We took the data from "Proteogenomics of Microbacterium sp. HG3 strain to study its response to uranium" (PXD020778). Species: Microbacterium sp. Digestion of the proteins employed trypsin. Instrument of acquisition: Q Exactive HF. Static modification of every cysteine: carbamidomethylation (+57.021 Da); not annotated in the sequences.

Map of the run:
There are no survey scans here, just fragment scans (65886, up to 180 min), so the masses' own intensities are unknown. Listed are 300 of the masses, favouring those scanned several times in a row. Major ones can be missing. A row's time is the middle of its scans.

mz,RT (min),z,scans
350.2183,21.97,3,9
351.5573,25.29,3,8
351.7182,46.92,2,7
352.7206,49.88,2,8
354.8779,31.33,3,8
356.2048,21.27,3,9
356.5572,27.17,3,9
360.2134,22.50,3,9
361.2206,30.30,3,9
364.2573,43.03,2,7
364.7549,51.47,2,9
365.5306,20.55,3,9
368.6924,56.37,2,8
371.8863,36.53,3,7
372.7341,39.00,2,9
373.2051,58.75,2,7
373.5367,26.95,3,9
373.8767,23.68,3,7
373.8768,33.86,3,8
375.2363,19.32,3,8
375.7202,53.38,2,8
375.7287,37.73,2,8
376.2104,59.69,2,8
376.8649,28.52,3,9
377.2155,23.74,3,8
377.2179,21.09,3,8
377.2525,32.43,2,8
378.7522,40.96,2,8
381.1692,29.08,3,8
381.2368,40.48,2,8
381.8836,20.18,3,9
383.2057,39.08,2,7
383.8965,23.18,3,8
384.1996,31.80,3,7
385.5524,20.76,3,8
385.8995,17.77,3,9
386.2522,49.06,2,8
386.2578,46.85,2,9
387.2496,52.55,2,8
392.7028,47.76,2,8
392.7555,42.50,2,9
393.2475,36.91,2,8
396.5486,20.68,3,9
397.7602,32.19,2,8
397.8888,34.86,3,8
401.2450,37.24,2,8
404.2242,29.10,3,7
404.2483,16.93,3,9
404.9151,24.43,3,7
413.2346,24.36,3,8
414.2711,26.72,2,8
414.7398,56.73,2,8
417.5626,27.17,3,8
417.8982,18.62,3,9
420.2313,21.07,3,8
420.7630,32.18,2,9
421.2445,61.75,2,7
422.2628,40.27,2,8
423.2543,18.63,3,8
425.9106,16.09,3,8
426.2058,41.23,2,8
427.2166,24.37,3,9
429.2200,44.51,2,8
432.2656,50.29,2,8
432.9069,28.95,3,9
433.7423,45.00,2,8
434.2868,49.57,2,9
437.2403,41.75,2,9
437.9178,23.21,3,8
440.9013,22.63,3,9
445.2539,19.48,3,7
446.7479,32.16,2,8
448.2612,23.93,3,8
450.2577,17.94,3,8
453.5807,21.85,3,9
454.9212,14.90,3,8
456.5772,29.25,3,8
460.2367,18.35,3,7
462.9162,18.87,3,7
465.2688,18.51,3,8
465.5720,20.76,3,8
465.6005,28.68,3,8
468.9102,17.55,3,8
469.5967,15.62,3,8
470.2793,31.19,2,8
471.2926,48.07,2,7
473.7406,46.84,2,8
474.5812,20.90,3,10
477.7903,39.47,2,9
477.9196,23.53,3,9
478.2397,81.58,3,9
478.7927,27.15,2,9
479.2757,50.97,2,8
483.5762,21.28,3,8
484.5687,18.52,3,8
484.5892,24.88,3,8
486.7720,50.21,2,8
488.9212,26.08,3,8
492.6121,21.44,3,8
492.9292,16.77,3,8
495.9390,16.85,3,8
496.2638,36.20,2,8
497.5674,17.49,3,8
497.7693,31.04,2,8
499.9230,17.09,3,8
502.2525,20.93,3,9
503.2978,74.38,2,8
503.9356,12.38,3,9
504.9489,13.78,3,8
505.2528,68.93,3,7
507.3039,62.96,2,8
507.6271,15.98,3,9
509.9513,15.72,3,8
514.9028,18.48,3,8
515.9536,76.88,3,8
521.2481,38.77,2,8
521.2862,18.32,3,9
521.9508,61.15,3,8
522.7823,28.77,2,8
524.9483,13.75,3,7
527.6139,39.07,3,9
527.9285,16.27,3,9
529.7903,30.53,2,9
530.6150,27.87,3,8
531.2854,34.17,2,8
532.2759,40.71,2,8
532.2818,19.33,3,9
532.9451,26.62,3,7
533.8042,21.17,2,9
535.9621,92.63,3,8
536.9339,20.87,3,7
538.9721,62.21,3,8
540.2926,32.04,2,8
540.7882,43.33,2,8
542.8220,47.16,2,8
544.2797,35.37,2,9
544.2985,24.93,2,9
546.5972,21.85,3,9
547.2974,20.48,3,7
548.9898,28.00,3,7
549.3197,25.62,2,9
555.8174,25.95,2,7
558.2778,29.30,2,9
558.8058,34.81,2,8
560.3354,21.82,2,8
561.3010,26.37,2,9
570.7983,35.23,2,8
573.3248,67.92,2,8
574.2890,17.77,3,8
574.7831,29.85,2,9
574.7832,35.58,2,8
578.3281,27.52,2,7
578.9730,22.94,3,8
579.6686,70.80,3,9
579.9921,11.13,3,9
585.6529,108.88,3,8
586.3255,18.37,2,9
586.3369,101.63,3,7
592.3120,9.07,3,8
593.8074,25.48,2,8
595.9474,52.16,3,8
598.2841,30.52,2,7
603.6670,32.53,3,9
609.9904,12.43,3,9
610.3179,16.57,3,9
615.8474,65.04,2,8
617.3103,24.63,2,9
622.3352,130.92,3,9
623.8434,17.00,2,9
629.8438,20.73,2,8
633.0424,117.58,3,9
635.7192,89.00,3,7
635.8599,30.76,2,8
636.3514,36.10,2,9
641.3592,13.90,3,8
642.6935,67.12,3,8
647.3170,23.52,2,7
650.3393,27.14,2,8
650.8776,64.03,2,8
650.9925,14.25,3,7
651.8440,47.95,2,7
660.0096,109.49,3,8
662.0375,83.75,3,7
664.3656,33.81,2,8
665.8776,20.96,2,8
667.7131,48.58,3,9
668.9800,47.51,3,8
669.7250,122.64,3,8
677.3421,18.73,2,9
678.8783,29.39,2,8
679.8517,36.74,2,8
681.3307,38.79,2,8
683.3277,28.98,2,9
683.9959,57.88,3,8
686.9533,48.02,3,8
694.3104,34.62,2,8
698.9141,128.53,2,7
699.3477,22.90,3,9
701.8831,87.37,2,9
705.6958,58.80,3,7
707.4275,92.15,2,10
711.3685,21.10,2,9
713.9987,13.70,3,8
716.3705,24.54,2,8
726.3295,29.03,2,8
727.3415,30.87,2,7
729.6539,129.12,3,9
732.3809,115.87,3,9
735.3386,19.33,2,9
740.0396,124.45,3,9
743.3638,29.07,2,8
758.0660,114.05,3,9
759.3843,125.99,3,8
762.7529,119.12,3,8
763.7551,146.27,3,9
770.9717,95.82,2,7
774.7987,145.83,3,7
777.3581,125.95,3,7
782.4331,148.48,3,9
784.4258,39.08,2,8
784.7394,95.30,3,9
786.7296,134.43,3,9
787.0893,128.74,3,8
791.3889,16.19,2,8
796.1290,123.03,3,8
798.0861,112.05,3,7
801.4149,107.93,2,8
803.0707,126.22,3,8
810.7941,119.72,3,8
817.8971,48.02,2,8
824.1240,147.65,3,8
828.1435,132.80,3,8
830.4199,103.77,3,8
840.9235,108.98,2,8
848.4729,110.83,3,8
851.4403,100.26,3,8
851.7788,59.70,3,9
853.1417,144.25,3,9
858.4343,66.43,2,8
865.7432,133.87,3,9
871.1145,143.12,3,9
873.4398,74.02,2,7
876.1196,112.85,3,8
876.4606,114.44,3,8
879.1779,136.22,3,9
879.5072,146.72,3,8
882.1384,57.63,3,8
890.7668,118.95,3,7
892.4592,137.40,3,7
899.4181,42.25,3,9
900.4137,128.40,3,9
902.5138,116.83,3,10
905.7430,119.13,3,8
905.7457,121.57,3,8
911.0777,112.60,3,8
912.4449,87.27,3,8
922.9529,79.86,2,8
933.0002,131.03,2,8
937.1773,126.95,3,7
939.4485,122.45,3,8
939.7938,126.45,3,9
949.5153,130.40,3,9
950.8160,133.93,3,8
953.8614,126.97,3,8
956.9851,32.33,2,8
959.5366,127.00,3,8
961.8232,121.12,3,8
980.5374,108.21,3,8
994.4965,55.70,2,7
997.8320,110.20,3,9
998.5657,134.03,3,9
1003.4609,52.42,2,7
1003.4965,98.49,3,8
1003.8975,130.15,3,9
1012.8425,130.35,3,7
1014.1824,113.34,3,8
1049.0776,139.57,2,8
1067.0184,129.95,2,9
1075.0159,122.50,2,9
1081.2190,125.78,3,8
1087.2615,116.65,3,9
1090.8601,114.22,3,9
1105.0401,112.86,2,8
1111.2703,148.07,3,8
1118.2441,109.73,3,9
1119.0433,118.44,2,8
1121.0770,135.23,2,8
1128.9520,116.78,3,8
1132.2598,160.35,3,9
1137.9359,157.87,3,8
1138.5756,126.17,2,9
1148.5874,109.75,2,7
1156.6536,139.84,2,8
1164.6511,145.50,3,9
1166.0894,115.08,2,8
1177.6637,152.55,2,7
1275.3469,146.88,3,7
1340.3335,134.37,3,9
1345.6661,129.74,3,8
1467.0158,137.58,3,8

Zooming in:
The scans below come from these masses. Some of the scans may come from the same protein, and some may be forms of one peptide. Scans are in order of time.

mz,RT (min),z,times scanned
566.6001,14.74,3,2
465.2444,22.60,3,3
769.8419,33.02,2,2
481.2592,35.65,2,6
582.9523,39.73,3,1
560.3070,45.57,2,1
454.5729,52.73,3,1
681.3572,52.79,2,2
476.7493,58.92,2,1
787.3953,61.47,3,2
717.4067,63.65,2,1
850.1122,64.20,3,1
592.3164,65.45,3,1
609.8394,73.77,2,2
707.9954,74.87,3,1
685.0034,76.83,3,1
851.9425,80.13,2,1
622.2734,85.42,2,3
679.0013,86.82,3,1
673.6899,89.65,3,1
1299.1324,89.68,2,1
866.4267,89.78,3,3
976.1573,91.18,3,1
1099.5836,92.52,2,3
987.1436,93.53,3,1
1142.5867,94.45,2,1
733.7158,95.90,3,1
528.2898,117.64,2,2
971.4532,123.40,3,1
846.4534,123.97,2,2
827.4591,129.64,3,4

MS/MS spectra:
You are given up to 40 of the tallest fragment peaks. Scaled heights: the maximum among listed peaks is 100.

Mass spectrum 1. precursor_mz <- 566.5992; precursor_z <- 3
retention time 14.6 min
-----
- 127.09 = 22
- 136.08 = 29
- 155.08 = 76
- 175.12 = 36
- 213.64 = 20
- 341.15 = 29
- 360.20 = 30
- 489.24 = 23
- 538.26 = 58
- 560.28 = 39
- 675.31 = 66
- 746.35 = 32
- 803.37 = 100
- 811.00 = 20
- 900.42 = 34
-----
Peak labels: 175.12 -> y1 +R, 360.20 -> y3 +GQ, 489.24 -> y4 +E, 560.28 -> y5 +A, 675.31 -> y6 +D, 746.35 -> y7 +A, 803.37 -> y8 +G, 900.42 -> y9 +P, 538.26 -> b5, 127.09 -> int PG-CO, 155.08 -> int PG, 341.15 -> int PGAD, 136.08 -> imm. Y
Possible peptides: {"LDHTAPYPGADAEGQR": "99%"}

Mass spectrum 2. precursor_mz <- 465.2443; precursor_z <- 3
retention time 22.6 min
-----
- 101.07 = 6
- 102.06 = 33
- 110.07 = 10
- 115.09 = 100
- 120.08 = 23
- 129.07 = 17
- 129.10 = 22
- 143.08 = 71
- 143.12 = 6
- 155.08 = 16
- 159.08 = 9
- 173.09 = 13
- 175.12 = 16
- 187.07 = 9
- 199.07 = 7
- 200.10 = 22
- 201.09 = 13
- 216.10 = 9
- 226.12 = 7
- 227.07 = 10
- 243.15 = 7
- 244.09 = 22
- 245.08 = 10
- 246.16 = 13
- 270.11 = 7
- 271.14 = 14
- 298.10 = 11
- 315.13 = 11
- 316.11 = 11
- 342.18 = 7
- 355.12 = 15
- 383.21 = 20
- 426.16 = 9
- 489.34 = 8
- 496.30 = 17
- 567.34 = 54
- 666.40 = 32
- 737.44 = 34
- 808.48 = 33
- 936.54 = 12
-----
Peak labels: 175.12 -> y1 +R, 246.16 -> y2 +A, 383.21 -> y3 +H, 496.30 -> y4 +L, 567.34 -> y5 +A, 666.40 -> y6 +V, 737.44 -> y7 +A, 808.48 -> y8 +A, 936.54 -> y10 +GA, 143.08 -> b2 +AA, 115.09 -> a2, 101.07 -> int AG-CO, 129.07 -> int AG, 159.08 -> int DA-CO, 173.09 -> int AE-CO, 187.07 -> int DA, 200.10 -> int AGA, 201.09 -> int AE, 227.07 -> int ED-H2O, 244.09 -> int DAG, 245.08 -> int ED, 271.14 -> int AGAA, 298.10 -> int AED-H2O, 315.13 -> int DAGA, 316.11 -> int AED, 102.06 -> imm. E, 110.07 -> imm. H
Possible peptides: {"AAEDAGAAAVALHAR": "99%"}

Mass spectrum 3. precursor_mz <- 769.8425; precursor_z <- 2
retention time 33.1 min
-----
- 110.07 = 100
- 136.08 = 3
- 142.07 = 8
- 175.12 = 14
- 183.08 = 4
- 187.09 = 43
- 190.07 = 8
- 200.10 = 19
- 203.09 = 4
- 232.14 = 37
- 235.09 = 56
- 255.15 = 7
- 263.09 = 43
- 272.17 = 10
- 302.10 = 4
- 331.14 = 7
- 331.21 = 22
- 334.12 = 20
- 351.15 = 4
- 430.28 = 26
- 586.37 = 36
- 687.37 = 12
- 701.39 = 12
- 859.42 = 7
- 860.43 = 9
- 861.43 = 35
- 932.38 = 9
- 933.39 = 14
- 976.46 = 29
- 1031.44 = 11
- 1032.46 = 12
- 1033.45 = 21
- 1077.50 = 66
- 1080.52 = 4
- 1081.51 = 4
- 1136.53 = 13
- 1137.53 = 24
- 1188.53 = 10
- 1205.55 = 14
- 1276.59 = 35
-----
Peak labels: 175.12 -> y1 +R, 232.14 -> y2 +G, 331.21 -> y3 +V, 430.28 -> y4 +V, 586.37 -> y6 +GV, 701.39 -> y7 +D, 861.43 -> y8 +C, 976.46 -> y9 +D, 1077.50 -> y10 +T, 1205.55 -> y11 +Q, 1276.59 -> y12 +A, 263.09 -> b2 +MM, 334.12 -> b3 +A, 1188.53 -> y11-NH3, 235.09 -> a2, 200.10 -> int AQ, 203.09 -> int MA, 331.14 -> int MAQ
Possible peptides: {"MMAQTDCDGVVVGR": "99%"}
Probable co-eluting peptide: DGEMVRDEVHGGYGDTSNIPR (3+, m/z 768.68): 272.17 -> y2, 302.10 -> b3, 687.37 -> y6, 859.42 -> y8, 932.38 -> b8, 1031.44 -> b9, 1136.53 -> y11

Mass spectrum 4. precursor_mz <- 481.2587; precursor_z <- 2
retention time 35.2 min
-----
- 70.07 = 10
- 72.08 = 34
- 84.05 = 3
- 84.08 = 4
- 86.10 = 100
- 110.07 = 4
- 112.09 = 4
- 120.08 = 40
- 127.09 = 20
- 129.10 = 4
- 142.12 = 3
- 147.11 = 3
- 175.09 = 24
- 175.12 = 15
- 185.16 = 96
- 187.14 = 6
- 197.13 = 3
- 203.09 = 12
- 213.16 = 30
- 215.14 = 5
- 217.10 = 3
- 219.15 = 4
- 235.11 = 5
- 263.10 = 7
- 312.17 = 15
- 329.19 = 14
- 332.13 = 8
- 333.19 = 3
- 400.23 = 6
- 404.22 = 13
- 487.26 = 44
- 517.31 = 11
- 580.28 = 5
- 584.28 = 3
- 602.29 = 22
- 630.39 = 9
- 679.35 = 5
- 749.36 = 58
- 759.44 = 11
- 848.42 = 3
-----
Peak labels: 175.12 -> y1 +R, 329.19 -> y3 +PG, 400.23 -> y4 +A, 487.26 -> y5 +S, 602.29 -> y6 +D, 749.36 -> y7 +F, 848.42 -> y8 +V, 213.16 -> b2 +LV, 312.17 -> y3-NH3, 584.28 -> y6-H2O, 185.16 -> a2, 235.11 -> int FD-CO, 263.10 -> int FD, 70.07 -> imm. P, 72.08 -> imm. V, 86.10 -> imm. L/I, 112.09 -> imm. R-NH3, 120.08 -> imm. F
Possible peptides: {"LVFDSAPGR": "99%"}
Probable co-eluting peptide: AMELIAASR (2+, m/z 481.26): 203.09 -> b2, 332.13 -> b3, 333.19 -> y3, 404.22 -> y4, 517.31 -> y5, 630.39 -> y6, 759.44 -> y7

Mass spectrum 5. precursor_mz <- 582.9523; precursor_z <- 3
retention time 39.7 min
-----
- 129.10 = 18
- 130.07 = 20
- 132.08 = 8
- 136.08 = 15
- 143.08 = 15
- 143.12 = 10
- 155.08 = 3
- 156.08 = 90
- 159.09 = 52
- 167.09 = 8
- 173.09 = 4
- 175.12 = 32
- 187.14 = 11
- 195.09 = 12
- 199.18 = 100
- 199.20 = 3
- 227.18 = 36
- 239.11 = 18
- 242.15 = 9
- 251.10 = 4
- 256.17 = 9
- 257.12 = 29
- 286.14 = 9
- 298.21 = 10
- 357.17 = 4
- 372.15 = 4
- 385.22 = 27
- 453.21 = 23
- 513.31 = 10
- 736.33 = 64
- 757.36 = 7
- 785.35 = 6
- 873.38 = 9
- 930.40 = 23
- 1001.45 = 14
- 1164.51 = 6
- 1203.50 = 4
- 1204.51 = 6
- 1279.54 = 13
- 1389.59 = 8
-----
Peak labels: 175.12 -> y1 +R, 453.21 -> y3 +YD, 736.33 -> y6 +PAD, 873.38 -> y7 +H, 930.40 -> y8 +G, 1001.45 -> y9 +A, 1164.51 -> y10 +Y, 1279.54 -> y11 +D, 227.18 -> b2 +II, 298.21 -> b3 +A, 199.18 -> a2, 143.08 -> int AA, 167.09 -> int GH-CO, 195.09 -> int GH, 242.15 -> int AAV, 256.17 -> int IAA, 286.14 -> int AVD, 357.17 -> int AAVD, 136.08 -> imm. Y
Possible peptides: {"IIAAVDYAGHPADYDR": "99%"}

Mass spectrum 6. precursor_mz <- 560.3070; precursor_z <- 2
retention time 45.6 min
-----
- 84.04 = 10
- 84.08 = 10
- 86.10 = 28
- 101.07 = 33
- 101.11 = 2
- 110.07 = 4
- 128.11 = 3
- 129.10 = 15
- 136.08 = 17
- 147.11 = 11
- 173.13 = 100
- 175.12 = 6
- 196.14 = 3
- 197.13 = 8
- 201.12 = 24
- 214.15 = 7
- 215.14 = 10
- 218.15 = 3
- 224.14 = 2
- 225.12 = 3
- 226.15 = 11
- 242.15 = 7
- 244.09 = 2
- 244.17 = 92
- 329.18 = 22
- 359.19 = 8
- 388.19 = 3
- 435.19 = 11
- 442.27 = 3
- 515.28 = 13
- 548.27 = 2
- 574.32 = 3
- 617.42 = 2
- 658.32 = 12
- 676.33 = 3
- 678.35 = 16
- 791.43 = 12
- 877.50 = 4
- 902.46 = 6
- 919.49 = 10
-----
Peak labels: 147.11 -> y1 +K, 244.17 -> y2 +P, 359.19 -> y3 +D, 515.28 -> y5 +GV, 678.35 -> y6 +Y, 791.43 -> y7 +L, 919.49 -> y8 +Q, 201.12 -> b2 +SI, 329.18 -> b3 +Q, 442.27 -> b4 +L, 129.10 -> y1-H2O, 226.15 -> y2-H2O, 902.46 -> y8-NH3, 173.13 -> a2, 214.15 -> int IQ-CO, 242.15 -> int IQ, 435.19 -> int YGVD, 84.04 -> imm. Q-NH3, 84.08 -> imm. K-NH3, 86.10 -> imm. L/I, 101.07 -> imm. Q, 101.11 -> imm. K, 136.08 -> imm. Y
Possible peptides: {"SIQLYGVDPK": "99%"}

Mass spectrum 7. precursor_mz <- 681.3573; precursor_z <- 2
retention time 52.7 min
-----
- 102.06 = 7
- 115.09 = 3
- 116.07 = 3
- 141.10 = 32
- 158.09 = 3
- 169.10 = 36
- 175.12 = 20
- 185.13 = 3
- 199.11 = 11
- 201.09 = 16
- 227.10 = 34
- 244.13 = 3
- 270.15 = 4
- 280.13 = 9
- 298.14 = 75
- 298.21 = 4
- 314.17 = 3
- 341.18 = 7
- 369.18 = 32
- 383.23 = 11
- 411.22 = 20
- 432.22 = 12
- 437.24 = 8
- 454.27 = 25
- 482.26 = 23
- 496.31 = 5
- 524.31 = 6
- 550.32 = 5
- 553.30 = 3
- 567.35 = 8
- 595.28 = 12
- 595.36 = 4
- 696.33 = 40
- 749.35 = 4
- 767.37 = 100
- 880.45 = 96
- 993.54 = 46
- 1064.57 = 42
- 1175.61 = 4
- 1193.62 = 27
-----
Peak labels: 175.12 -> y1 +R, 432.22 -> y4 +GAE, 595.28 -> y5 +Y, 696.33 -> y6 +T, 767.37 -> y7 +A, 880.45 -> y8 +L, 993.54 -> y9 +L, 1064.57 -> y10 +A, 1193.62 -> y11 +E, 169.10 -> b2 +AP, 298.14 -> b3 +E, 369.18 -> b4 +A, 482.26 -> b5 +L, 158.09 -> y1-NH3, 749.35 -> y7-H2O, 1175.61 -> y11-H2O, 280.13 -> b3-H2O, 141.10 -> a2, 270.15 -> a3, 341.18 -> a4, 454.27 -> a5, 185.13 -> int AL, 199.11 -> int PE-CO, 201.09 -> int EA, 227.10 -> int PE, 298.21 -> int ALL, 314.17 -> int EAL, 411.22 -> int PEAL, 524.31 -> int PEALL, 102.06 -> imm. E
Possible peptides: {"APEALLATYGAER": "99%"}

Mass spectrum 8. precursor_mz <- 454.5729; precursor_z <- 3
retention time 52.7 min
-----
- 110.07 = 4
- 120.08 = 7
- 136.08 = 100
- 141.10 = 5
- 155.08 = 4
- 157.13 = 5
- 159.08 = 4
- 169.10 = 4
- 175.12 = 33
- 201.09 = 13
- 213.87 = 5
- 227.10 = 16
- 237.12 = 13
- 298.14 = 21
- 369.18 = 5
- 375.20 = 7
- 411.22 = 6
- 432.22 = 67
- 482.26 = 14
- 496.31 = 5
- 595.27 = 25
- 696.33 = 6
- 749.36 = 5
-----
The same neutral mass as scan 7, in a different charge state and at about the same time. The peaks in common include scan 7's b2, b3, b4, b5, y1, y4 and y6.
Peak labels: 175.12 -> y1 +R, 375.20 -> y3 +AE, 432.22 -> y4 +G, 696.33 -> y6 +TY, 169.10 -> b2 +AP, 298.14 -> b3 +E, 369.18 -> b4 +A, 482.26 -> b5 +L, 749.36 -> y7-H2O, 141.10 -> a2, 201.09 -> int EA, 227.10 -> int PE, 411.22 -> int PEAL, 136.08 -> imm. Y
Possible peptides: {"APEALLATYGAER": "99%"}

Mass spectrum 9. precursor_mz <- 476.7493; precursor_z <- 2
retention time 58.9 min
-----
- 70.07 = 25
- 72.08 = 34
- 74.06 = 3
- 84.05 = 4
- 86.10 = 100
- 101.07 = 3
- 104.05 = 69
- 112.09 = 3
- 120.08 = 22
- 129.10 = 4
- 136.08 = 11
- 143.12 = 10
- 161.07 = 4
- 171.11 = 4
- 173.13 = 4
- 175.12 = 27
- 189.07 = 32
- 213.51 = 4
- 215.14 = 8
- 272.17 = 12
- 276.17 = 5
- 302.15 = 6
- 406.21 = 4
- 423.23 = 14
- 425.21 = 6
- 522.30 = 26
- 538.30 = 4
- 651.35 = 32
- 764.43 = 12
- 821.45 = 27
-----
Peak labels: 175.12 -> y1 +R, 276.17 -> y2 +T, 423.23 -> y3 +F, 522.30 -> y4 +V, 651.35 -> y5 +E, 764.43 -> y6 +L, 821.45 -> y7 +G, 189.07 -> b2 +MG, 302.15 -> b3 +L, 406.21 -> y3-NH3, 161.07 -> a2, 143.12 -> int GL-CO, 171.11 -> int GL, 72.08 -> imm. V, 74.06 -> imm. T, 84.05 -> imm. E-H2O, 86.10 -> imm. L/I, 104.05 -> imm. M, 112.09 -> imm. R-NH3, 120.08 -> imm. F
Possible peptides: {"MGLEVFTR": "99%"}

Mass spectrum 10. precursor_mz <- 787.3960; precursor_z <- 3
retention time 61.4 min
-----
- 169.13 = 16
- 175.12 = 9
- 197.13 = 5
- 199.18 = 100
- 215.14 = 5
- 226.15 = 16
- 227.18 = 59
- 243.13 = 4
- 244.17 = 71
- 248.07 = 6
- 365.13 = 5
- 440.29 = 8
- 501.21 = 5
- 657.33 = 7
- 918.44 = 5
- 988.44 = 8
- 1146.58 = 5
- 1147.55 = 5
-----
Peak labels: 244.17 -> y2 +PK, 440.29 -> y4 +PV, 657.33 -> y6 +GC, 918.44 -> y8 +NF, 1146.58 -> y10 +DL, 227.18 -> b2 +II, 226.15 -> y2-H2O, 199.18 -> a2, 169.13 -> int PV-CO, 197.13 -> int PV, 365.13 -> int FGC
Possible peptides: {"IIVAEDHADHIDLNFGCPVPK": "90%"}

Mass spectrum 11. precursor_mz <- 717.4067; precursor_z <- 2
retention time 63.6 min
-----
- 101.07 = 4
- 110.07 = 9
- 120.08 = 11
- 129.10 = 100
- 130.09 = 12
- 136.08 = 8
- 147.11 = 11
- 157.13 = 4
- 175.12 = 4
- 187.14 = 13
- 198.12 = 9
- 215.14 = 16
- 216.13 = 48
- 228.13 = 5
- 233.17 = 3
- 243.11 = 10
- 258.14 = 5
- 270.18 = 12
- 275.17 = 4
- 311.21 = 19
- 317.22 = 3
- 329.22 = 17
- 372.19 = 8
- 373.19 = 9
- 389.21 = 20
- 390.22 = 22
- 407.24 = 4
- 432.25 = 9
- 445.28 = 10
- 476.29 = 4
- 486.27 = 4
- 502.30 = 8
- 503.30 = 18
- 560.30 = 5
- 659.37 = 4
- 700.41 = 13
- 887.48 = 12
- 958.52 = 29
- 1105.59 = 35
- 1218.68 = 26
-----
Peak labels: 147.11 -> y1 +K, 317.22 -> y3 +AV, 445.28 -> y4 +Q, 560.30 -> y5 +D, 659.37 -> y6 +V, 887.48 -> y8 +DI, 958.52 -> y9 +A, 1105.59 -> y10 +F, 1218.68 -> y11 +L, 216.13 -> b2 +SK, 329.22 -> b3 +L, 476.29 -> b4 +F, 129.10 -> y1-H2O, 130.09 -> y1-NH3, 198.12 -> b2-H2O, 311.21 -> b3-H2O, 101.07 -> imm. Q, 120.08 -> imm. F
Possible peptides: {"SKLFADIVDQAVK": "99%"}

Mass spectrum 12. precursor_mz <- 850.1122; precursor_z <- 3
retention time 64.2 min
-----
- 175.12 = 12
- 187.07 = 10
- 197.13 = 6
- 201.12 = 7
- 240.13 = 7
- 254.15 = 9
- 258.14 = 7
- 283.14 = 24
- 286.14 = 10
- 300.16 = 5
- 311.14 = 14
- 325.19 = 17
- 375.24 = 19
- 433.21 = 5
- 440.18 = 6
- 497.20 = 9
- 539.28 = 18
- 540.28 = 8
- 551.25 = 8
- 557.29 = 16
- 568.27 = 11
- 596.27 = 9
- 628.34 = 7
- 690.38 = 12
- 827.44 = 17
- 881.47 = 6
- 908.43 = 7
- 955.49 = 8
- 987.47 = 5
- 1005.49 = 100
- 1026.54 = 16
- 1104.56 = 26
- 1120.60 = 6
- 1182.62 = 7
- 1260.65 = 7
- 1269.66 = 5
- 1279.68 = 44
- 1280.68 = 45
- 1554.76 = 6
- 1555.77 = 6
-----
Peak labels: 175.12 -> y1 +R, 375.24 -> y3 +SL, 690.38 -> y6 +SLD, 827.44 -> y7 +H, 955.49 -> y8 +Q, 1026.54 -> y9 +A, 1182.62 -> y11 +GV, 1279.68 -> y12 +P, 1554.76 -> y15 +GSM, 187.07 -> b2 +EG, 300.16 -> b3 +I, 557.29 -> b5 +KE, 881.47 -> b8 +PVQ, 1269.66 -> b12, 539.28 -> b5-H2O, 1120.60 -> b11-H2O, 240.13 -> int IGS-H2O, 254.15 -> int PGV, 258.14 -> int IGS, 325.19 -> int PVQ, 1280.68 -> y12 13C, 1555.77 -> y15 13C
Possible peptides: {"EGIKEPVQIGSMPGVAQHSLDSLR": "99%"}
Probable co-eluting peptide: YFEGVVPPAAEYTEK (2+, m/z 850.42): 311.14 -> b2, 440.18 -> b3, 497.20 -> b4, 596.27 -> b5, 908.43 -> y8, 1005.49 -> y9, 1104.56 -> y10, 1260.65 -> y12

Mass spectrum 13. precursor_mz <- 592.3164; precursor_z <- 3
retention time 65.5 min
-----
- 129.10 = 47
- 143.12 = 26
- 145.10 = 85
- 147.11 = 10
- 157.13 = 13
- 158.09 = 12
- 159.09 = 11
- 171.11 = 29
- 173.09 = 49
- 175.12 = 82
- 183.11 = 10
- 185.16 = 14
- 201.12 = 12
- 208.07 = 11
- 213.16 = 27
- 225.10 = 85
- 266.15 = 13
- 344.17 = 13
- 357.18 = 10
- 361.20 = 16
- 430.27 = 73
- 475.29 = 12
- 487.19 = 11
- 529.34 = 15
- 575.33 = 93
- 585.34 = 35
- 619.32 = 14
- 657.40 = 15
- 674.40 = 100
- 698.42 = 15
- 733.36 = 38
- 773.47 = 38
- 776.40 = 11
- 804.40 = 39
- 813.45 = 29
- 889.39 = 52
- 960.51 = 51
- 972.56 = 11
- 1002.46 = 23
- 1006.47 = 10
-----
Peak labels: 175.12 -> y1 +R, 361.20 -> y2 +W, 575.33 -> y4 +TL, 674.40 -> y5 +V, 773.47 -> y6 +V, 173.09 -> b2 +TA, 889.39 -> b8, 158.09 -> y1-NH3, 344.17 -> y2-NH3, 145.10 -> a2, 183.11 -> int VT-H2O, 185.16 -> int IV-CO, 201.12 -> int VT, 213.16 -> int IV, 357.18 -> int QDI, 159.09 -> imm. W
Possible peptides: {"TATDKEQDIVVTLWR": "85%", "TATDKQEDIVVTLWR": "5%"}

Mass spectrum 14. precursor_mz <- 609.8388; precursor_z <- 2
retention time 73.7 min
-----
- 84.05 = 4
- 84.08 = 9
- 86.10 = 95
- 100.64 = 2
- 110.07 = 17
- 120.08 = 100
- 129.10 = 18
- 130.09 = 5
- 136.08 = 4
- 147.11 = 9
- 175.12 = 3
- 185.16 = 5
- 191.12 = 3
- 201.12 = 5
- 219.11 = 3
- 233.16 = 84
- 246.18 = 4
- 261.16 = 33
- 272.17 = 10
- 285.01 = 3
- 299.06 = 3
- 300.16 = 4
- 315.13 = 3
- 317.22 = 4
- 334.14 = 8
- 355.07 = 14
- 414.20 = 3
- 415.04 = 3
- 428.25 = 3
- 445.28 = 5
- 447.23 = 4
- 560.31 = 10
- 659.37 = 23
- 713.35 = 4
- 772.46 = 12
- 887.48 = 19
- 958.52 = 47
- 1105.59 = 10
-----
Compared with scan 11, this peptide measures about 215.14 Da lighter. Shared peaks include that scan's y1, y3, y4, y8, y9 and y10. Shifted by that mass: scan 11's b4 to 261.16 (b2 here).
Peak labels: 147.11 -> y1 +K, 246.18 -> y2 +V, 317.22 -> y3 +A, 445.28 -> y4 +Q, 772.46 -> y7 +IVD, 887.48 -> y8 +D, 958.52 -> y9 +A, 1105.59 -> y10 +F, 261.16 -> b2 +LF, 447.23 -> b4 +AD, 560.31 -> b5 +I, 659.37 -> b6 +V, 129.10 -> y1-H2O, 130.09 -> y1-NH3, 428.25 -> y4-NH3, 233.16 -> a2, 191.12 -> int FA-CO, 219.11 -> int FA, 300.16 -> int ADI, 315.13 -> int DQA, 334.14 -> int FAD, 414.20 -> int VDQA, 84.05 -> imm. Q-NH3, 84.08 -> imm. K-NH3, 86.10 -> imm. L/I, 120.08 -> imm. F
Possible peptides: {"LFADIVDQAVK": "99%"}

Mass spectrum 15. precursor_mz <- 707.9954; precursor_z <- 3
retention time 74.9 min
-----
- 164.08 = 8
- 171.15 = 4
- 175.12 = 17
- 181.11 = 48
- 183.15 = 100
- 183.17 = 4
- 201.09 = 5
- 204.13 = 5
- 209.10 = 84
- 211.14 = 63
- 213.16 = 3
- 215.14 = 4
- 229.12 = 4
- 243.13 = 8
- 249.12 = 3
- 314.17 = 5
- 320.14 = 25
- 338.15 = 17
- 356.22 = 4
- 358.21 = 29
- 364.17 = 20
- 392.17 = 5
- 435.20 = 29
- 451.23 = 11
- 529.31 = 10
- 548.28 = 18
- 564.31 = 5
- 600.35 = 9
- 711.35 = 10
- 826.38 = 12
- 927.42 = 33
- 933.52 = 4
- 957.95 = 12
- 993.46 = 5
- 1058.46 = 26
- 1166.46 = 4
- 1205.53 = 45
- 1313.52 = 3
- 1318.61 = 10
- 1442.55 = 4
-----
Peak labels: 175.12 -> y1 +R, 392.17 -> y3 +GC, 548.28 -> y4 +R, 209.10 -> b2 +HA, 338.15 -> b3 +E, 451.23 -> b4 +L, 564.31 -> b5 +L, 1166.46 -> y9-NH3, 1313.52 -> y10-NH3, 320.14 -> b3-H2O, 181.11 -> a2, 314.17 -> int AEL, 356.22 -> int ELL
Possible peptides: {"HAELLVEFFEDEDRGCR": "90%"}

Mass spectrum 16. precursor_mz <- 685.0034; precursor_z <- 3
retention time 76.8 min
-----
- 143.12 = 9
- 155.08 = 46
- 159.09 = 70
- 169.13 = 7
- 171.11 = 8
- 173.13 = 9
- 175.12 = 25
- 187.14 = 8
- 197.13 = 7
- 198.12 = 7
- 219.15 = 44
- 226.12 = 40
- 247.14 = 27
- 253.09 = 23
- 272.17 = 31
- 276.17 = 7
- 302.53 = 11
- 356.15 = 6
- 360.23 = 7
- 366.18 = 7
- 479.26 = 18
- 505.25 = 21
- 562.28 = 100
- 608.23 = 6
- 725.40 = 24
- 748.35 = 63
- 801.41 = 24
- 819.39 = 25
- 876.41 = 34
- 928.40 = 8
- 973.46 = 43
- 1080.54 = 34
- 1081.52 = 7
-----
Peak labels: 175.12 -> y1 +R, 505.25 -> y4 +GSW, 562.28 -> y5 +G, 748.35 -> y6 +W, 819.39 -> y7 +A, 876.41 -> y8 +G, 973.46 -> y9 +P, 247.14 -> b2 +FV, 360.23 -> b3 +L, 725.40 -> b6 +LHD, 1080.54 -> b9 +PEE, 219.15 -> a2, 155.08 -> int PG, 226.12 -> int PGA, 253.09 -> int HD, 356.15 -> int PEE, 366.18 -> int LHD, 479.26 -> int LLHD, 159.09 -> imm. W
Possible peptides: {"FVLLHDPEEPGAWGGSWR": "99%"}

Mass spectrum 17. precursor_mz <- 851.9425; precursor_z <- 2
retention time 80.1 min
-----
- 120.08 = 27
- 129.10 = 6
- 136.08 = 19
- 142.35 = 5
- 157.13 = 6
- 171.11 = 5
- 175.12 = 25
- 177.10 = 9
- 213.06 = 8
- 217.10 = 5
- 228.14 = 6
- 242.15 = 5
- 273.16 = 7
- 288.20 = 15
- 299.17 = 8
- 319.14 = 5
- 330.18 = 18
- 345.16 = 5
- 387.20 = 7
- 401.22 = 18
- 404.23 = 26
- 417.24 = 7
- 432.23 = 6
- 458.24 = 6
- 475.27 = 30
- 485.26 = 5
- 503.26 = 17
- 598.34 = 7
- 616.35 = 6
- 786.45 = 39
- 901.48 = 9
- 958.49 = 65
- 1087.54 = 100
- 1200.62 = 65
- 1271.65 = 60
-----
Peak labels: 175.12 -> y1 +R, 288.20 -> y2 +L, 417.24 -> y3 +E, 786.45 -> y7, 901.48 -> y8 +D, 958.49 -> y9 +G, 1087.54 -> y10 +E, 1200.62 -> y11 +I, 1271.65 -> y12 +A, 319.14 -> b4, 432.23 -> b5 +L, 503.26 -> b6 +A, 616.35 -> b7 +I, 485.26 -> b6-H2O, 598.34 -> b7-H2O, 177.10 -> a2, 404.23 -> a5, 475.27 -> a6, 171.11 -> int GL, 228.14 -> int GGL, 242.15 -> int QI, 299.17 -> int GGLA, 120.08 -> imm. F
Possible peptides: {"GFGGLAIEGDGAQIELR": "99%"}

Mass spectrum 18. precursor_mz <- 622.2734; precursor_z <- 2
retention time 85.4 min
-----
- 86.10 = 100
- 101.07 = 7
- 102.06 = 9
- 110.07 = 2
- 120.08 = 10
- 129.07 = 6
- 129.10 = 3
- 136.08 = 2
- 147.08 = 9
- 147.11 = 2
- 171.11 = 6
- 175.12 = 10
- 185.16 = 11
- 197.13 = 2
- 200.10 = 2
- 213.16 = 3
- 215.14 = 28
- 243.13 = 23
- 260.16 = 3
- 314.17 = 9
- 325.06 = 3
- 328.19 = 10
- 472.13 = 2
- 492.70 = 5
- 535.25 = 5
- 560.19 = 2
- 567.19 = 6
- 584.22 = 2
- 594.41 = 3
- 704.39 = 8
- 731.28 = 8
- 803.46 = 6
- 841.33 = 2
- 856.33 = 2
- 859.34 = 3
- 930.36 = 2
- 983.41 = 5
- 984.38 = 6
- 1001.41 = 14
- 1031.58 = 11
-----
Peak labels: none
Possible peptides: unidentified

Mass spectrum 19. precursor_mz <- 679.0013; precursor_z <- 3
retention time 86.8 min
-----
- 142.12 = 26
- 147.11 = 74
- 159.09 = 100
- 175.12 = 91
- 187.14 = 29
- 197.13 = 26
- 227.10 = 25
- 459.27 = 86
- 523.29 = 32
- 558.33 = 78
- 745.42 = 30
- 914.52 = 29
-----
Peak labels: 175.12 -> y1 +R, 459.27 -> y4 +LGN, 558.33 -> y5 +V, 914.52 -> y8 +GLW, 159.09 -> imm. W
Possible peptides: {"QVSPSDADTGYGLWVLGNR": "60%", "none of these": "40%"}

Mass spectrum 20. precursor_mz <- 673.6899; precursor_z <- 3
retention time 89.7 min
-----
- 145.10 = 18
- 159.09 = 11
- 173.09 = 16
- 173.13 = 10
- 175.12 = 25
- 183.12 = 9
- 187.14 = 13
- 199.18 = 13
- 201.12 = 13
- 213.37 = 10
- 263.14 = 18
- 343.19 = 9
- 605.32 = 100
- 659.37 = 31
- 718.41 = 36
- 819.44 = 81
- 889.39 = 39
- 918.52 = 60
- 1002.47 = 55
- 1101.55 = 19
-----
Peak labels: 263.14 -> y2 +PF, 605.32 -> y4 +WR, 718.41 -> y5 +L, 819.44 -> y6 +T, 918.52 -> y7 +V, 173.09 -> b2 +TA, 889.39 -> b8, 1002.47 -> b9 +I, 1101.55 -> b10 +V, 145.10 -> a2, 173.13 -> int VT-CO, 183.12 -> int VT-H2O, 201.12 -> int VT, 343.19 -> int WR, 159.09 -> imm. W
Possible peptides: {"TATDKQEDIVVTLWRPF": "80%", "TATDKQEDLVVTLWRPF": "20%"}

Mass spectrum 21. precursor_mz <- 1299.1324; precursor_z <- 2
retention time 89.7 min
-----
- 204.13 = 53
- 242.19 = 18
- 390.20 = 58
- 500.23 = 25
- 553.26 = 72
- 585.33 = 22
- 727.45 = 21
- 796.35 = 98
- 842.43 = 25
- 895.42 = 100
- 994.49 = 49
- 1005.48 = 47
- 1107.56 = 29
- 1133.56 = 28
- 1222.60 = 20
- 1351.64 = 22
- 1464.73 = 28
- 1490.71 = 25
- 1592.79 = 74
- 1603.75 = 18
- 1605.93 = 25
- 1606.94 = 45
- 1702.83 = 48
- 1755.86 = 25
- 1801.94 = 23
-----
Peak labels: 204.13 -> y2 +GK, 390.20 -> y4 +GE, 553.26 -> y5 +Y, 796.35 -> y7 +NE, 895.42 -> y8 +V, 994.49 -> y9 +V, 1107.56 -> y10 +L, 1222.60 -> y11 +D, 1351.64 -> y12 +E, 1464.73 -> y13 +L, 1592.79 -> y15 +GA, 1755.86 -> y16 +Y, 242.19 -> b2 +IK, 585.33 -> b5 +LDD, 842.43 -> b7 +EQ, 1005.48 -> b8 +Y, 1133.56 -> b10 +GA, 1490.71 -> b13 +LED, 1702.83 -> b15 +LV, 1801.94 -> b16 +V
Possible peptides: {"IKLDDEQYGALEDLVVNEYGEGK": "99%"}

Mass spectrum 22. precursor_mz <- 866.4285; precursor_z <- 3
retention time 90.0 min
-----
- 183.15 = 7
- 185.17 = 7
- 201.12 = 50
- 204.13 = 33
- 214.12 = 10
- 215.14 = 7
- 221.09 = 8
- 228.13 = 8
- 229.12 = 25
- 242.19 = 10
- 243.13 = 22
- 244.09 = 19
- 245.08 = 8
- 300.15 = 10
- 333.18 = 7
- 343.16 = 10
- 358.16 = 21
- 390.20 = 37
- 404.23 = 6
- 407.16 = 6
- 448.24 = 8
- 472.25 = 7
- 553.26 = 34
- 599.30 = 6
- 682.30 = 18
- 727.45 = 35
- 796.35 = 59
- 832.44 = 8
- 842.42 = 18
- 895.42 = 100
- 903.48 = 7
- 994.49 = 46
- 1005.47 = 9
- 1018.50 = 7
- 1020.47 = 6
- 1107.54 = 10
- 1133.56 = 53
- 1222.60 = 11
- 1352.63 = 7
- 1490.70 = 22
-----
The same neutral mass as scan 21, in a different charge state and at about the same time. Shared peaks include scan 21's b13, y2, y4, y5, y7, y8, y9 and y11.
Peak labels: 204.13 -> y2 +GK, 333.18 -> y3 +E, 390.20 -> y4 +G, 553.26 -> y5 +Y, 682.30 -> y6 +E, 796.35 -> y7 +N, 895.42 -> y8 +V, 994.49 -> y9 +V, 1222.60 -> y11 +DL, 242.19 -> b2 +IK, 842.42 -> b7, 1133.56 -> b10 +YGA, 1490.70 -> b13 +LED, 201.12 -> int LD-CO, 214.12 -> int VN, 215.14 -> int LE-CO, 221.09 -> int YG, 229.12 -> int LD, 243.13 -> int LE, 244.09 -> int NE, 245.08 -> int DE, 343.16 -> int VNE, 358.16 -> int LED, 407.16 -> int NEY
Possible peptides: {"IKLDDEQYGALEDLVVNEYGEGK": "99%"}

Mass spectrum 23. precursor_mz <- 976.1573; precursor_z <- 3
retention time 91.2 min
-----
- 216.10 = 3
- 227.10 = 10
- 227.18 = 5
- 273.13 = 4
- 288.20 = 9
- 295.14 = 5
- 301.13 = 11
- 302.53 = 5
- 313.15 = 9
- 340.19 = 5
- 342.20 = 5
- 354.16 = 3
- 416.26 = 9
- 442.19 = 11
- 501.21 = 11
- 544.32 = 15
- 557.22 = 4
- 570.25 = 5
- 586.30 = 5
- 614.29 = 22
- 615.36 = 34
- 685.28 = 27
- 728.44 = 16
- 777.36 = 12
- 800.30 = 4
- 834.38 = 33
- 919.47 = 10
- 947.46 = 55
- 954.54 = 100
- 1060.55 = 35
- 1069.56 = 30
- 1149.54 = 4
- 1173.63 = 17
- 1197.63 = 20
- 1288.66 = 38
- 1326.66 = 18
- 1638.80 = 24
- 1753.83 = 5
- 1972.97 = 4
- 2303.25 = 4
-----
Peak labels: 288.20 -> y2 +LR, 416.26 -> y3 +Q, 544.32 -> y4 +Q, 615.36 -> y5 +A, 728.44 -> y6 +I, 954.54 -> y8 +PE, 1069.56 -> y9 +D, 1197.63 -> y10 +Q, 1326.66 -> y11 +E, 1638.80 -> y14 +PSQ, 1753.83 -> y15 +D, 301.13 -> b2 +HY, 501.21 -> b4 +AE, 614.29 -> b5 +I, 777.36 -> b6 +Y, 834.38 -> b7 +G, 947.46 -> b8 +I, 1060.55 -> b9 +L, 1173.63 -> b10 +L, 1288.66 -> b11 +D, 354.16 -> b3-H2O, 273.13 -> a2, 586.30 -> a5, 919.47 -> a8, 216.10 -> int SQ, 227.10 -> int PE, 227.18 -> int IL, 295.14 -> int PSQ-H2O, 313.15 -> int PSQ, 340.19 -> int PEI, 342.20 -> int LLD, 442.19 -> int PSQE, 570.25 -> int PSQEQ, 685.28 -> int PSQEQD
Possible peptides: {"HYAEIYGILLDPSQEQDPEIAQQLR": "99%"}

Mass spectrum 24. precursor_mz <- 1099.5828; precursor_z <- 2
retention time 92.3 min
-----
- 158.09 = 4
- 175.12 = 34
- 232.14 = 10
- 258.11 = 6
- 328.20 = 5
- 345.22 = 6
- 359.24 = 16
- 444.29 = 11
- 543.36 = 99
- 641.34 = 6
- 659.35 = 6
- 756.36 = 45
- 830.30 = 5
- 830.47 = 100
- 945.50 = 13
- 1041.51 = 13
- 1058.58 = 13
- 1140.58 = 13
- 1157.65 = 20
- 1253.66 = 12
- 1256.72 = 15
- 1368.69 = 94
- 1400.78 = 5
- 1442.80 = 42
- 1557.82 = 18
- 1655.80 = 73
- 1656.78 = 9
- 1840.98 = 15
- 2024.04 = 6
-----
Peak labels: 175.12 -> y1 +R, 232.14 -> y2 +G, 345.22 -> y3 +L, 444.29 -> y4 +V, 543.36 -> y5 +V, 830.47 -> y8 +ATD, 945.50 -> y9 +D, 1058.58 -> y10 +I, 1157.65 -> y11 +V, 1256.72 -> y12 +V, 1442.80 -> y13 +W, 1557.82 -> y14 +D, 258.11 -> b3 +AGE, 641.34 -> b6 +VQR, 756.36 -> b7 +D, 1041.51 -> b9 +WV, 1140.58 -> b10 +V, 1253.66 -> b11 +I, 1368.69 -> b12 +D, 1655.80 -> b15 +ATD, 2024.04 -> b19, 158.09 -> y1-NH3, 328.20 -> y3-NH3
Possible peptides: {"AGEVQRDWVVIDATDVVLGR": "99%"}

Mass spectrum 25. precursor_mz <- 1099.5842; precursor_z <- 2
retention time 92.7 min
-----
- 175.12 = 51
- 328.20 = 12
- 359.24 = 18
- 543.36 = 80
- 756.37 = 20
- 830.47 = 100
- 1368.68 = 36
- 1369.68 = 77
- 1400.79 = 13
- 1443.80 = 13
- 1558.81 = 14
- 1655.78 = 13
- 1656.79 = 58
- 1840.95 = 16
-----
Same precursor as scan 24 and at about the same time. The peaks in common include scan 24's b7, b12, b15, y1, y5 and y8.
Peak labels: 175.12 -> y1 +R, 543.36 -> y5, 830.47 -> y8 +ATD, 756.37 -> b7, 1368.68 -> b12, 1655.78 -> b15 +ATD, 328.20 -> y3-NH3
Possible peptides: {"AGEVQRDWVVIDATDVVLGR": "60%", "none of these": "40%"}

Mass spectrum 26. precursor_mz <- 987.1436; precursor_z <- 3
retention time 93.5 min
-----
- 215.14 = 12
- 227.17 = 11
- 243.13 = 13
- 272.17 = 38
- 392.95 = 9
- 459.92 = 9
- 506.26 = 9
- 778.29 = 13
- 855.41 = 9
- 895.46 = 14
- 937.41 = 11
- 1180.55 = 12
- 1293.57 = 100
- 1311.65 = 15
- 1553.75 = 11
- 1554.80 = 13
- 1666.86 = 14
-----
Peak labels: 506.26 -> y4, 937.41 -> y9, 1293.57 -> y12 +PMQ, 1311.65 -> b13, 1666.86 -> b16 +IEL, 1180.55 -> b12-H2O, 215.14 -> int TL, 227.17 -> int LI, 243.13 -> int IE
Possible peptides: {"AADRLPDDGSVTLIELPMQGGAMDEMVK": "60%", "none of these": "40%"}

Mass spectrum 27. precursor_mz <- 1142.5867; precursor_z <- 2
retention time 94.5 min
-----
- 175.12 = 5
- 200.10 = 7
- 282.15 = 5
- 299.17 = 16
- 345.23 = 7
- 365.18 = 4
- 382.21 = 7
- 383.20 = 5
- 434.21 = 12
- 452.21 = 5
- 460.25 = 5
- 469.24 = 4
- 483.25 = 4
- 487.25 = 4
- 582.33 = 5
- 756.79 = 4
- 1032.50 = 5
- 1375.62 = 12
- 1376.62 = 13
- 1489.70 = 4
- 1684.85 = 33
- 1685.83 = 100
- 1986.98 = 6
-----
Peak labels: 175.12 -> y1 +R, 345.23 -> y3 +AV, 460.25 -> y4 +D, 1032.50 -> y9, 1375.62 -> y13, 1684.85 -> y16 +PVL, 200.10 -> b2 +QA, 299.17 -> b3 +V, 487.25 -> b5 +TS, 282.15 -> b3-NH3, 382.21 -> b4-H2O, 383.20 -> b4-NH3, 469.24 -> b5-H2O, 582.33 -> b6-H2O, 1376.62 -> y13 13C
Possible peptides: {"QAVTSIPVLGNGDIWSADDAVR": "90%"}

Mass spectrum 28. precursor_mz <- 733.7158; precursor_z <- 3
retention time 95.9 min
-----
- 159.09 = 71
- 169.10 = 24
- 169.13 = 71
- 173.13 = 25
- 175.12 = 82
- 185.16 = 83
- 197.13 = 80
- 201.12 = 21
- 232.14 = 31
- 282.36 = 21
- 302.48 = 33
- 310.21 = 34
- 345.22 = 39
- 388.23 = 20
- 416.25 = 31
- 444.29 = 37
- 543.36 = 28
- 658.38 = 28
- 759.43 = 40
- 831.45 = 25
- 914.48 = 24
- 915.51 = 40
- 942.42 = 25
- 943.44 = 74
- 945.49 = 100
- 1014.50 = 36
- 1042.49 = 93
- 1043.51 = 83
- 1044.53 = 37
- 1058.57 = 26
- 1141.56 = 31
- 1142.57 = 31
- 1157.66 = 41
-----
Compared with scan 24, this peptide measures about 0.97 Da heavier. The peaks in common include that scan's y1, y2, y3, y4, y5, y9, y10 and y11. Shifted by that mass: scan 24's b9 to 1042.49, b10 to 1141.56.
Peak labels: 175.12 -> y1 +R, 232.14 -> y2 +G, 345.22 -> y3 +L, 444.29 -> y4 +V, 543.36 -> y5 +V, 658.38 -> y6 +D, 759.43 -> y7 +T, 945.49 -> y9 +DA, 1058.57 -> y10 +I, 1157.66 -> y11 +V, 943.44 -> b8, 1042.49 -> b9 +V, 1141.56 -> b10 +V, 1014.50 -> a9, 159.09 -> imm. W, 1142.57 -> b10 13C
Possible peptides: {"AGEVQ(+0.98)RDWVVIDATDVVLGR": "60%", "AGEVQR(+0.98)DWVVIDATDVVLGR": "35%"}

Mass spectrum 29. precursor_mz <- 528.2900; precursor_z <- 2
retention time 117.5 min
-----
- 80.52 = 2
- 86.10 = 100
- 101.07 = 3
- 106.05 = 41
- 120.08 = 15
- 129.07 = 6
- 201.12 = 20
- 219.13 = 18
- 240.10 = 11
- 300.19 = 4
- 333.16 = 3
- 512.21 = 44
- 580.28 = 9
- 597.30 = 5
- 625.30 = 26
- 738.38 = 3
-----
Peak labels: 106.05 -> y1 +S, 219.13 -> y2 +L, 240.10 -> b2 +(-17.03)-QQ, 512.21 -> b5 +TNG, 625.30 -> b6 +L, 738.38 -> b7 +L, 201.12 -> y2-H2O, 300.19 -> y3-H2O, 597.30 -> a6, 86.10 -> imm. L/I, 101.07 -> imm. Q
Possible peptides: {"(-17.03)-QQTNGLLVLS": "99%"}

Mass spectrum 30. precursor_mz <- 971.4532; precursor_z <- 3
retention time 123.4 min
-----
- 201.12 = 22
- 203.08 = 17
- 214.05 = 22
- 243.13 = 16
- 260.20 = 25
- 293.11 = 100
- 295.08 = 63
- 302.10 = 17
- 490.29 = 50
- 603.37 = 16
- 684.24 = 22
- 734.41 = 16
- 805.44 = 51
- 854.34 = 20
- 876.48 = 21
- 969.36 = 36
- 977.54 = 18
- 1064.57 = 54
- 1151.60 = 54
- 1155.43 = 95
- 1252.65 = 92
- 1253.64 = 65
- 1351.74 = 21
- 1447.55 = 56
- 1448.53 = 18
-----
Peak labels: 260.20 -> y2 +LK, 490.29 -> y4 +TE, 603.37 -> y5 +L, 734.41 -> y6 +M, 805.44 -> y7 +A, 876.48 -> y8 +A, 977.54 -> y9 +T, 1064.57 -> y10 +S, 1151.60 -> y11 +S, 1252.65 -> y12 +T, 1351.74 -> y13 +V, 201.12 -> int VT, 203.08 -> int AM, 243.13 -> int EL, 293.11 -> int EY
Possible peptides: {"MMPEYGLDSEYELVTSSTAAMLTELK picked at isotope +3": "90%"}

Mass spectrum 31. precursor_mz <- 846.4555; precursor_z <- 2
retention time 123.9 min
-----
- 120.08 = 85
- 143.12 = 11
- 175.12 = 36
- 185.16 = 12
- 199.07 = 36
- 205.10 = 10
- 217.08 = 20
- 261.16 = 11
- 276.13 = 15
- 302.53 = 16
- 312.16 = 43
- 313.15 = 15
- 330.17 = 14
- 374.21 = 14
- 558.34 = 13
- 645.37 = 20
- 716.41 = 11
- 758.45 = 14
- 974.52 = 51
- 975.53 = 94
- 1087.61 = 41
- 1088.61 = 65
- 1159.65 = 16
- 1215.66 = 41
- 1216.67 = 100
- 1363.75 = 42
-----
Peak labels: 175.12 -> y1 +R, 374.21 -> y4 +AGA, 558.34 -> y6 +AI, 645.37 -> y7 +S, 758.45 -> y8 +L, 974.52 -> y10 +ES, 1087.61 -> y11 +L, 1215.66 -> y13 +GA, 217.08 -> b2 +ES, 330.17 -> b3 +L, 199.07 -> b2-H2O, 312.16 -> b3-H2O, 205.10 -> int FG, 261.16 -> int LF, 276.13 -> int FGA, 120.08 -> imm. F
Possible peptides: {"ESLFGALESLSAIAGAR": "99%"}

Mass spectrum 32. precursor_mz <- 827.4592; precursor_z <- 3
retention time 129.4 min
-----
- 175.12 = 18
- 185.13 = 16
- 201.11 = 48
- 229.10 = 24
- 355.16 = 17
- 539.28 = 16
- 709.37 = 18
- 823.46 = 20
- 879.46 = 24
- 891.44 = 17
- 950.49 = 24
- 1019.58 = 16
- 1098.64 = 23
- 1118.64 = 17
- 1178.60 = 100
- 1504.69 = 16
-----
Peak labels: 175.12 -> y1 +R, 709.37 -> y6, 879.46 -> y8 +GI, 950.49 -> y9 +A, 1178.60 -> y11 +PM, 823.46 -> b8, 1019.58 -> b10 +PV, 1118.64 -> b11 +V, 185.13 -> int LA, 201.11 -> int PM-CO, 229.10 -> int PM
Possible peptides: {"IGPIDLDVPVVLAPMAGITNTAFR": "90%"}

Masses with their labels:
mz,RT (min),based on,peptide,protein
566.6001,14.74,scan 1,LDHTAPYPGADAEGQR,tRNA-dihydrouridine synthase (A0A4Y4B6H6)
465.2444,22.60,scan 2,AAEDAGAAAVALHAR,tRNA-dihydrouridine synthase (A0A4Y4B6H6)
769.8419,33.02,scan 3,MMAQTDCDGVVVGR,tRNA-dihydrouridine synthase (A0A4Y4B6H6)
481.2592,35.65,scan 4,LVFDSAPGR,-
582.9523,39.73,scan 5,IIAAVDYAGHPADYDR,-
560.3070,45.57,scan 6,SIQLYGVDPK,tRNA-dihydrouridine synthase (A0A4Y4B6H6)
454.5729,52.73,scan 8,APEALLATYGAER,-
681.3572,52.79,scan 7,APEALLATYGAER,-
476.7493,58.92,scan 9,MGLEVFTR,-
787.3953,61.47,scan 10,IIVAEDHADHIDLNFGCPVPK,tRNA-dihydrouridine synthase (A0A4Y4B6H6)
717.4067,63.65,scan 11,SKLFADIVDQAVK,tRNA-dihydrouridine synthase (A0A4Y4B6H6)
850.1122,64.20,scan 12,EGIKEPVQIGSMPGVAQHSLDSLR,-
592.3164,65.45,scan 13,TATDKEQDIVVTLWR,-
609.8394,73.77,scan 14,LFADIVDQAVK,tRNA-dihydrouridine synthase (A0A4Y4B6H6)
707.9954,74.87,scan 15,HAELLVEFFEDEDRGCR,tRNA-dihydrouridine synthase (A0A4Y4B6H6)
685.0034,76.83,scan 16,FVLLHDPEEPGAWGGSWR,DUF3000 domain-containing protein (A0AAD3ZZX2)
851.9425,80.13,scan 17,GFGGLAIEGDGAQIELR,DUF3000 domain-containing protein (A0AAD3ZZX2)
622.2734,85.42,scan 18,unknown,-
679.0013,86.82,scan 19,QVSPSDADTGYGLWVLGNR (uncertain),-
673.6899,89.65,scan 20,TATDKQEDIVVTLWRPF (I or L uncertain),Glycine betaine ABC transporter substrate-binding protein (A0AAD3WZC9)
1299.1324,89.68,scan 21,IKLDDEQYGALEDLVVNEYGEGK,Glycine betaine ABC transporter substrate-binding protein (A0AAD3WZC9)
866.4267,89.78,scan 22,IKLDDEQYGALEDLVVNEYGEGK,Glycine betaine ABC transporter substrate-binding protein (A0AAD3WZC9)
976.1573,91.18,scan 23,HYAEIYGILLDPSQEQDPEIAQQLR,-
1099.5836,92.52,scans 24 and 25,AGEVQRDWVVIDATDVVLGR,rplM
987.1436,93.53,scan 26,AADRLPDDGSVTLIELPMQGGAMDEMVK (uncertain),-
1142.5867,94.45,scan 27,QAVTSIPVLGNGDIWSADDAVR,tRNA-dihydrouridine synthase (A0A4Y4B6H6)
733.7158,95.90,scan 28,AGEVQ(+0.98)RDWVVIDATDVVLGR (site uncertain),rplM
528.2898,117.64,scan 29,(-17.03)-QQTNGLLVLS,-
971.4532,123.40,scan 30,MMPEYGLDSEYELVTSSTAAMLTELK picked at isotope +3,Glycine betaine ABC transporter substrate-binding protein (A0AAD3WZC9)
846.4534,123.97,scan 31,ESLFGALESLSAIAGAR,-
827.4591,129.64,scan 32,IGPIDLDVPVVLAPMAGITNTAFR,tRNA-dihydrouridine synthase (A0A4Y4B6H6)

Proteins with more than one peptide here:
- Scans 1, 2, 3, 6, 10, 11, 14, 15, 27 and 32: 10 peptides of tRNA-dihydrouridine synthase (MLI01_09050, A0A4Y4B6H6, Microbacterium maritypicum). These scans cover residues 13-36, 78-87, 95-115, 129-141, 169-183, 203-238, 275-291 and 330-345 of its 384 residues.
- Scans 16 and 17: 2 peptides of DUF3000 domain-containing protein (F6W70_08795, A0AAD3ZZX2, Microbacterium maritypicum). These scans cover residues 64-81 and 133-149 of its 193 residues.
- Scans 20, 21, 22 and 30: 3 peptides of Glycine betaine ABC transporter substrate-binding protein (F6W70_16165, A0AAD3WZC9, Microbacterium maritypicum). These scans cover residues 169-211 and 257-279 of its 301 residues.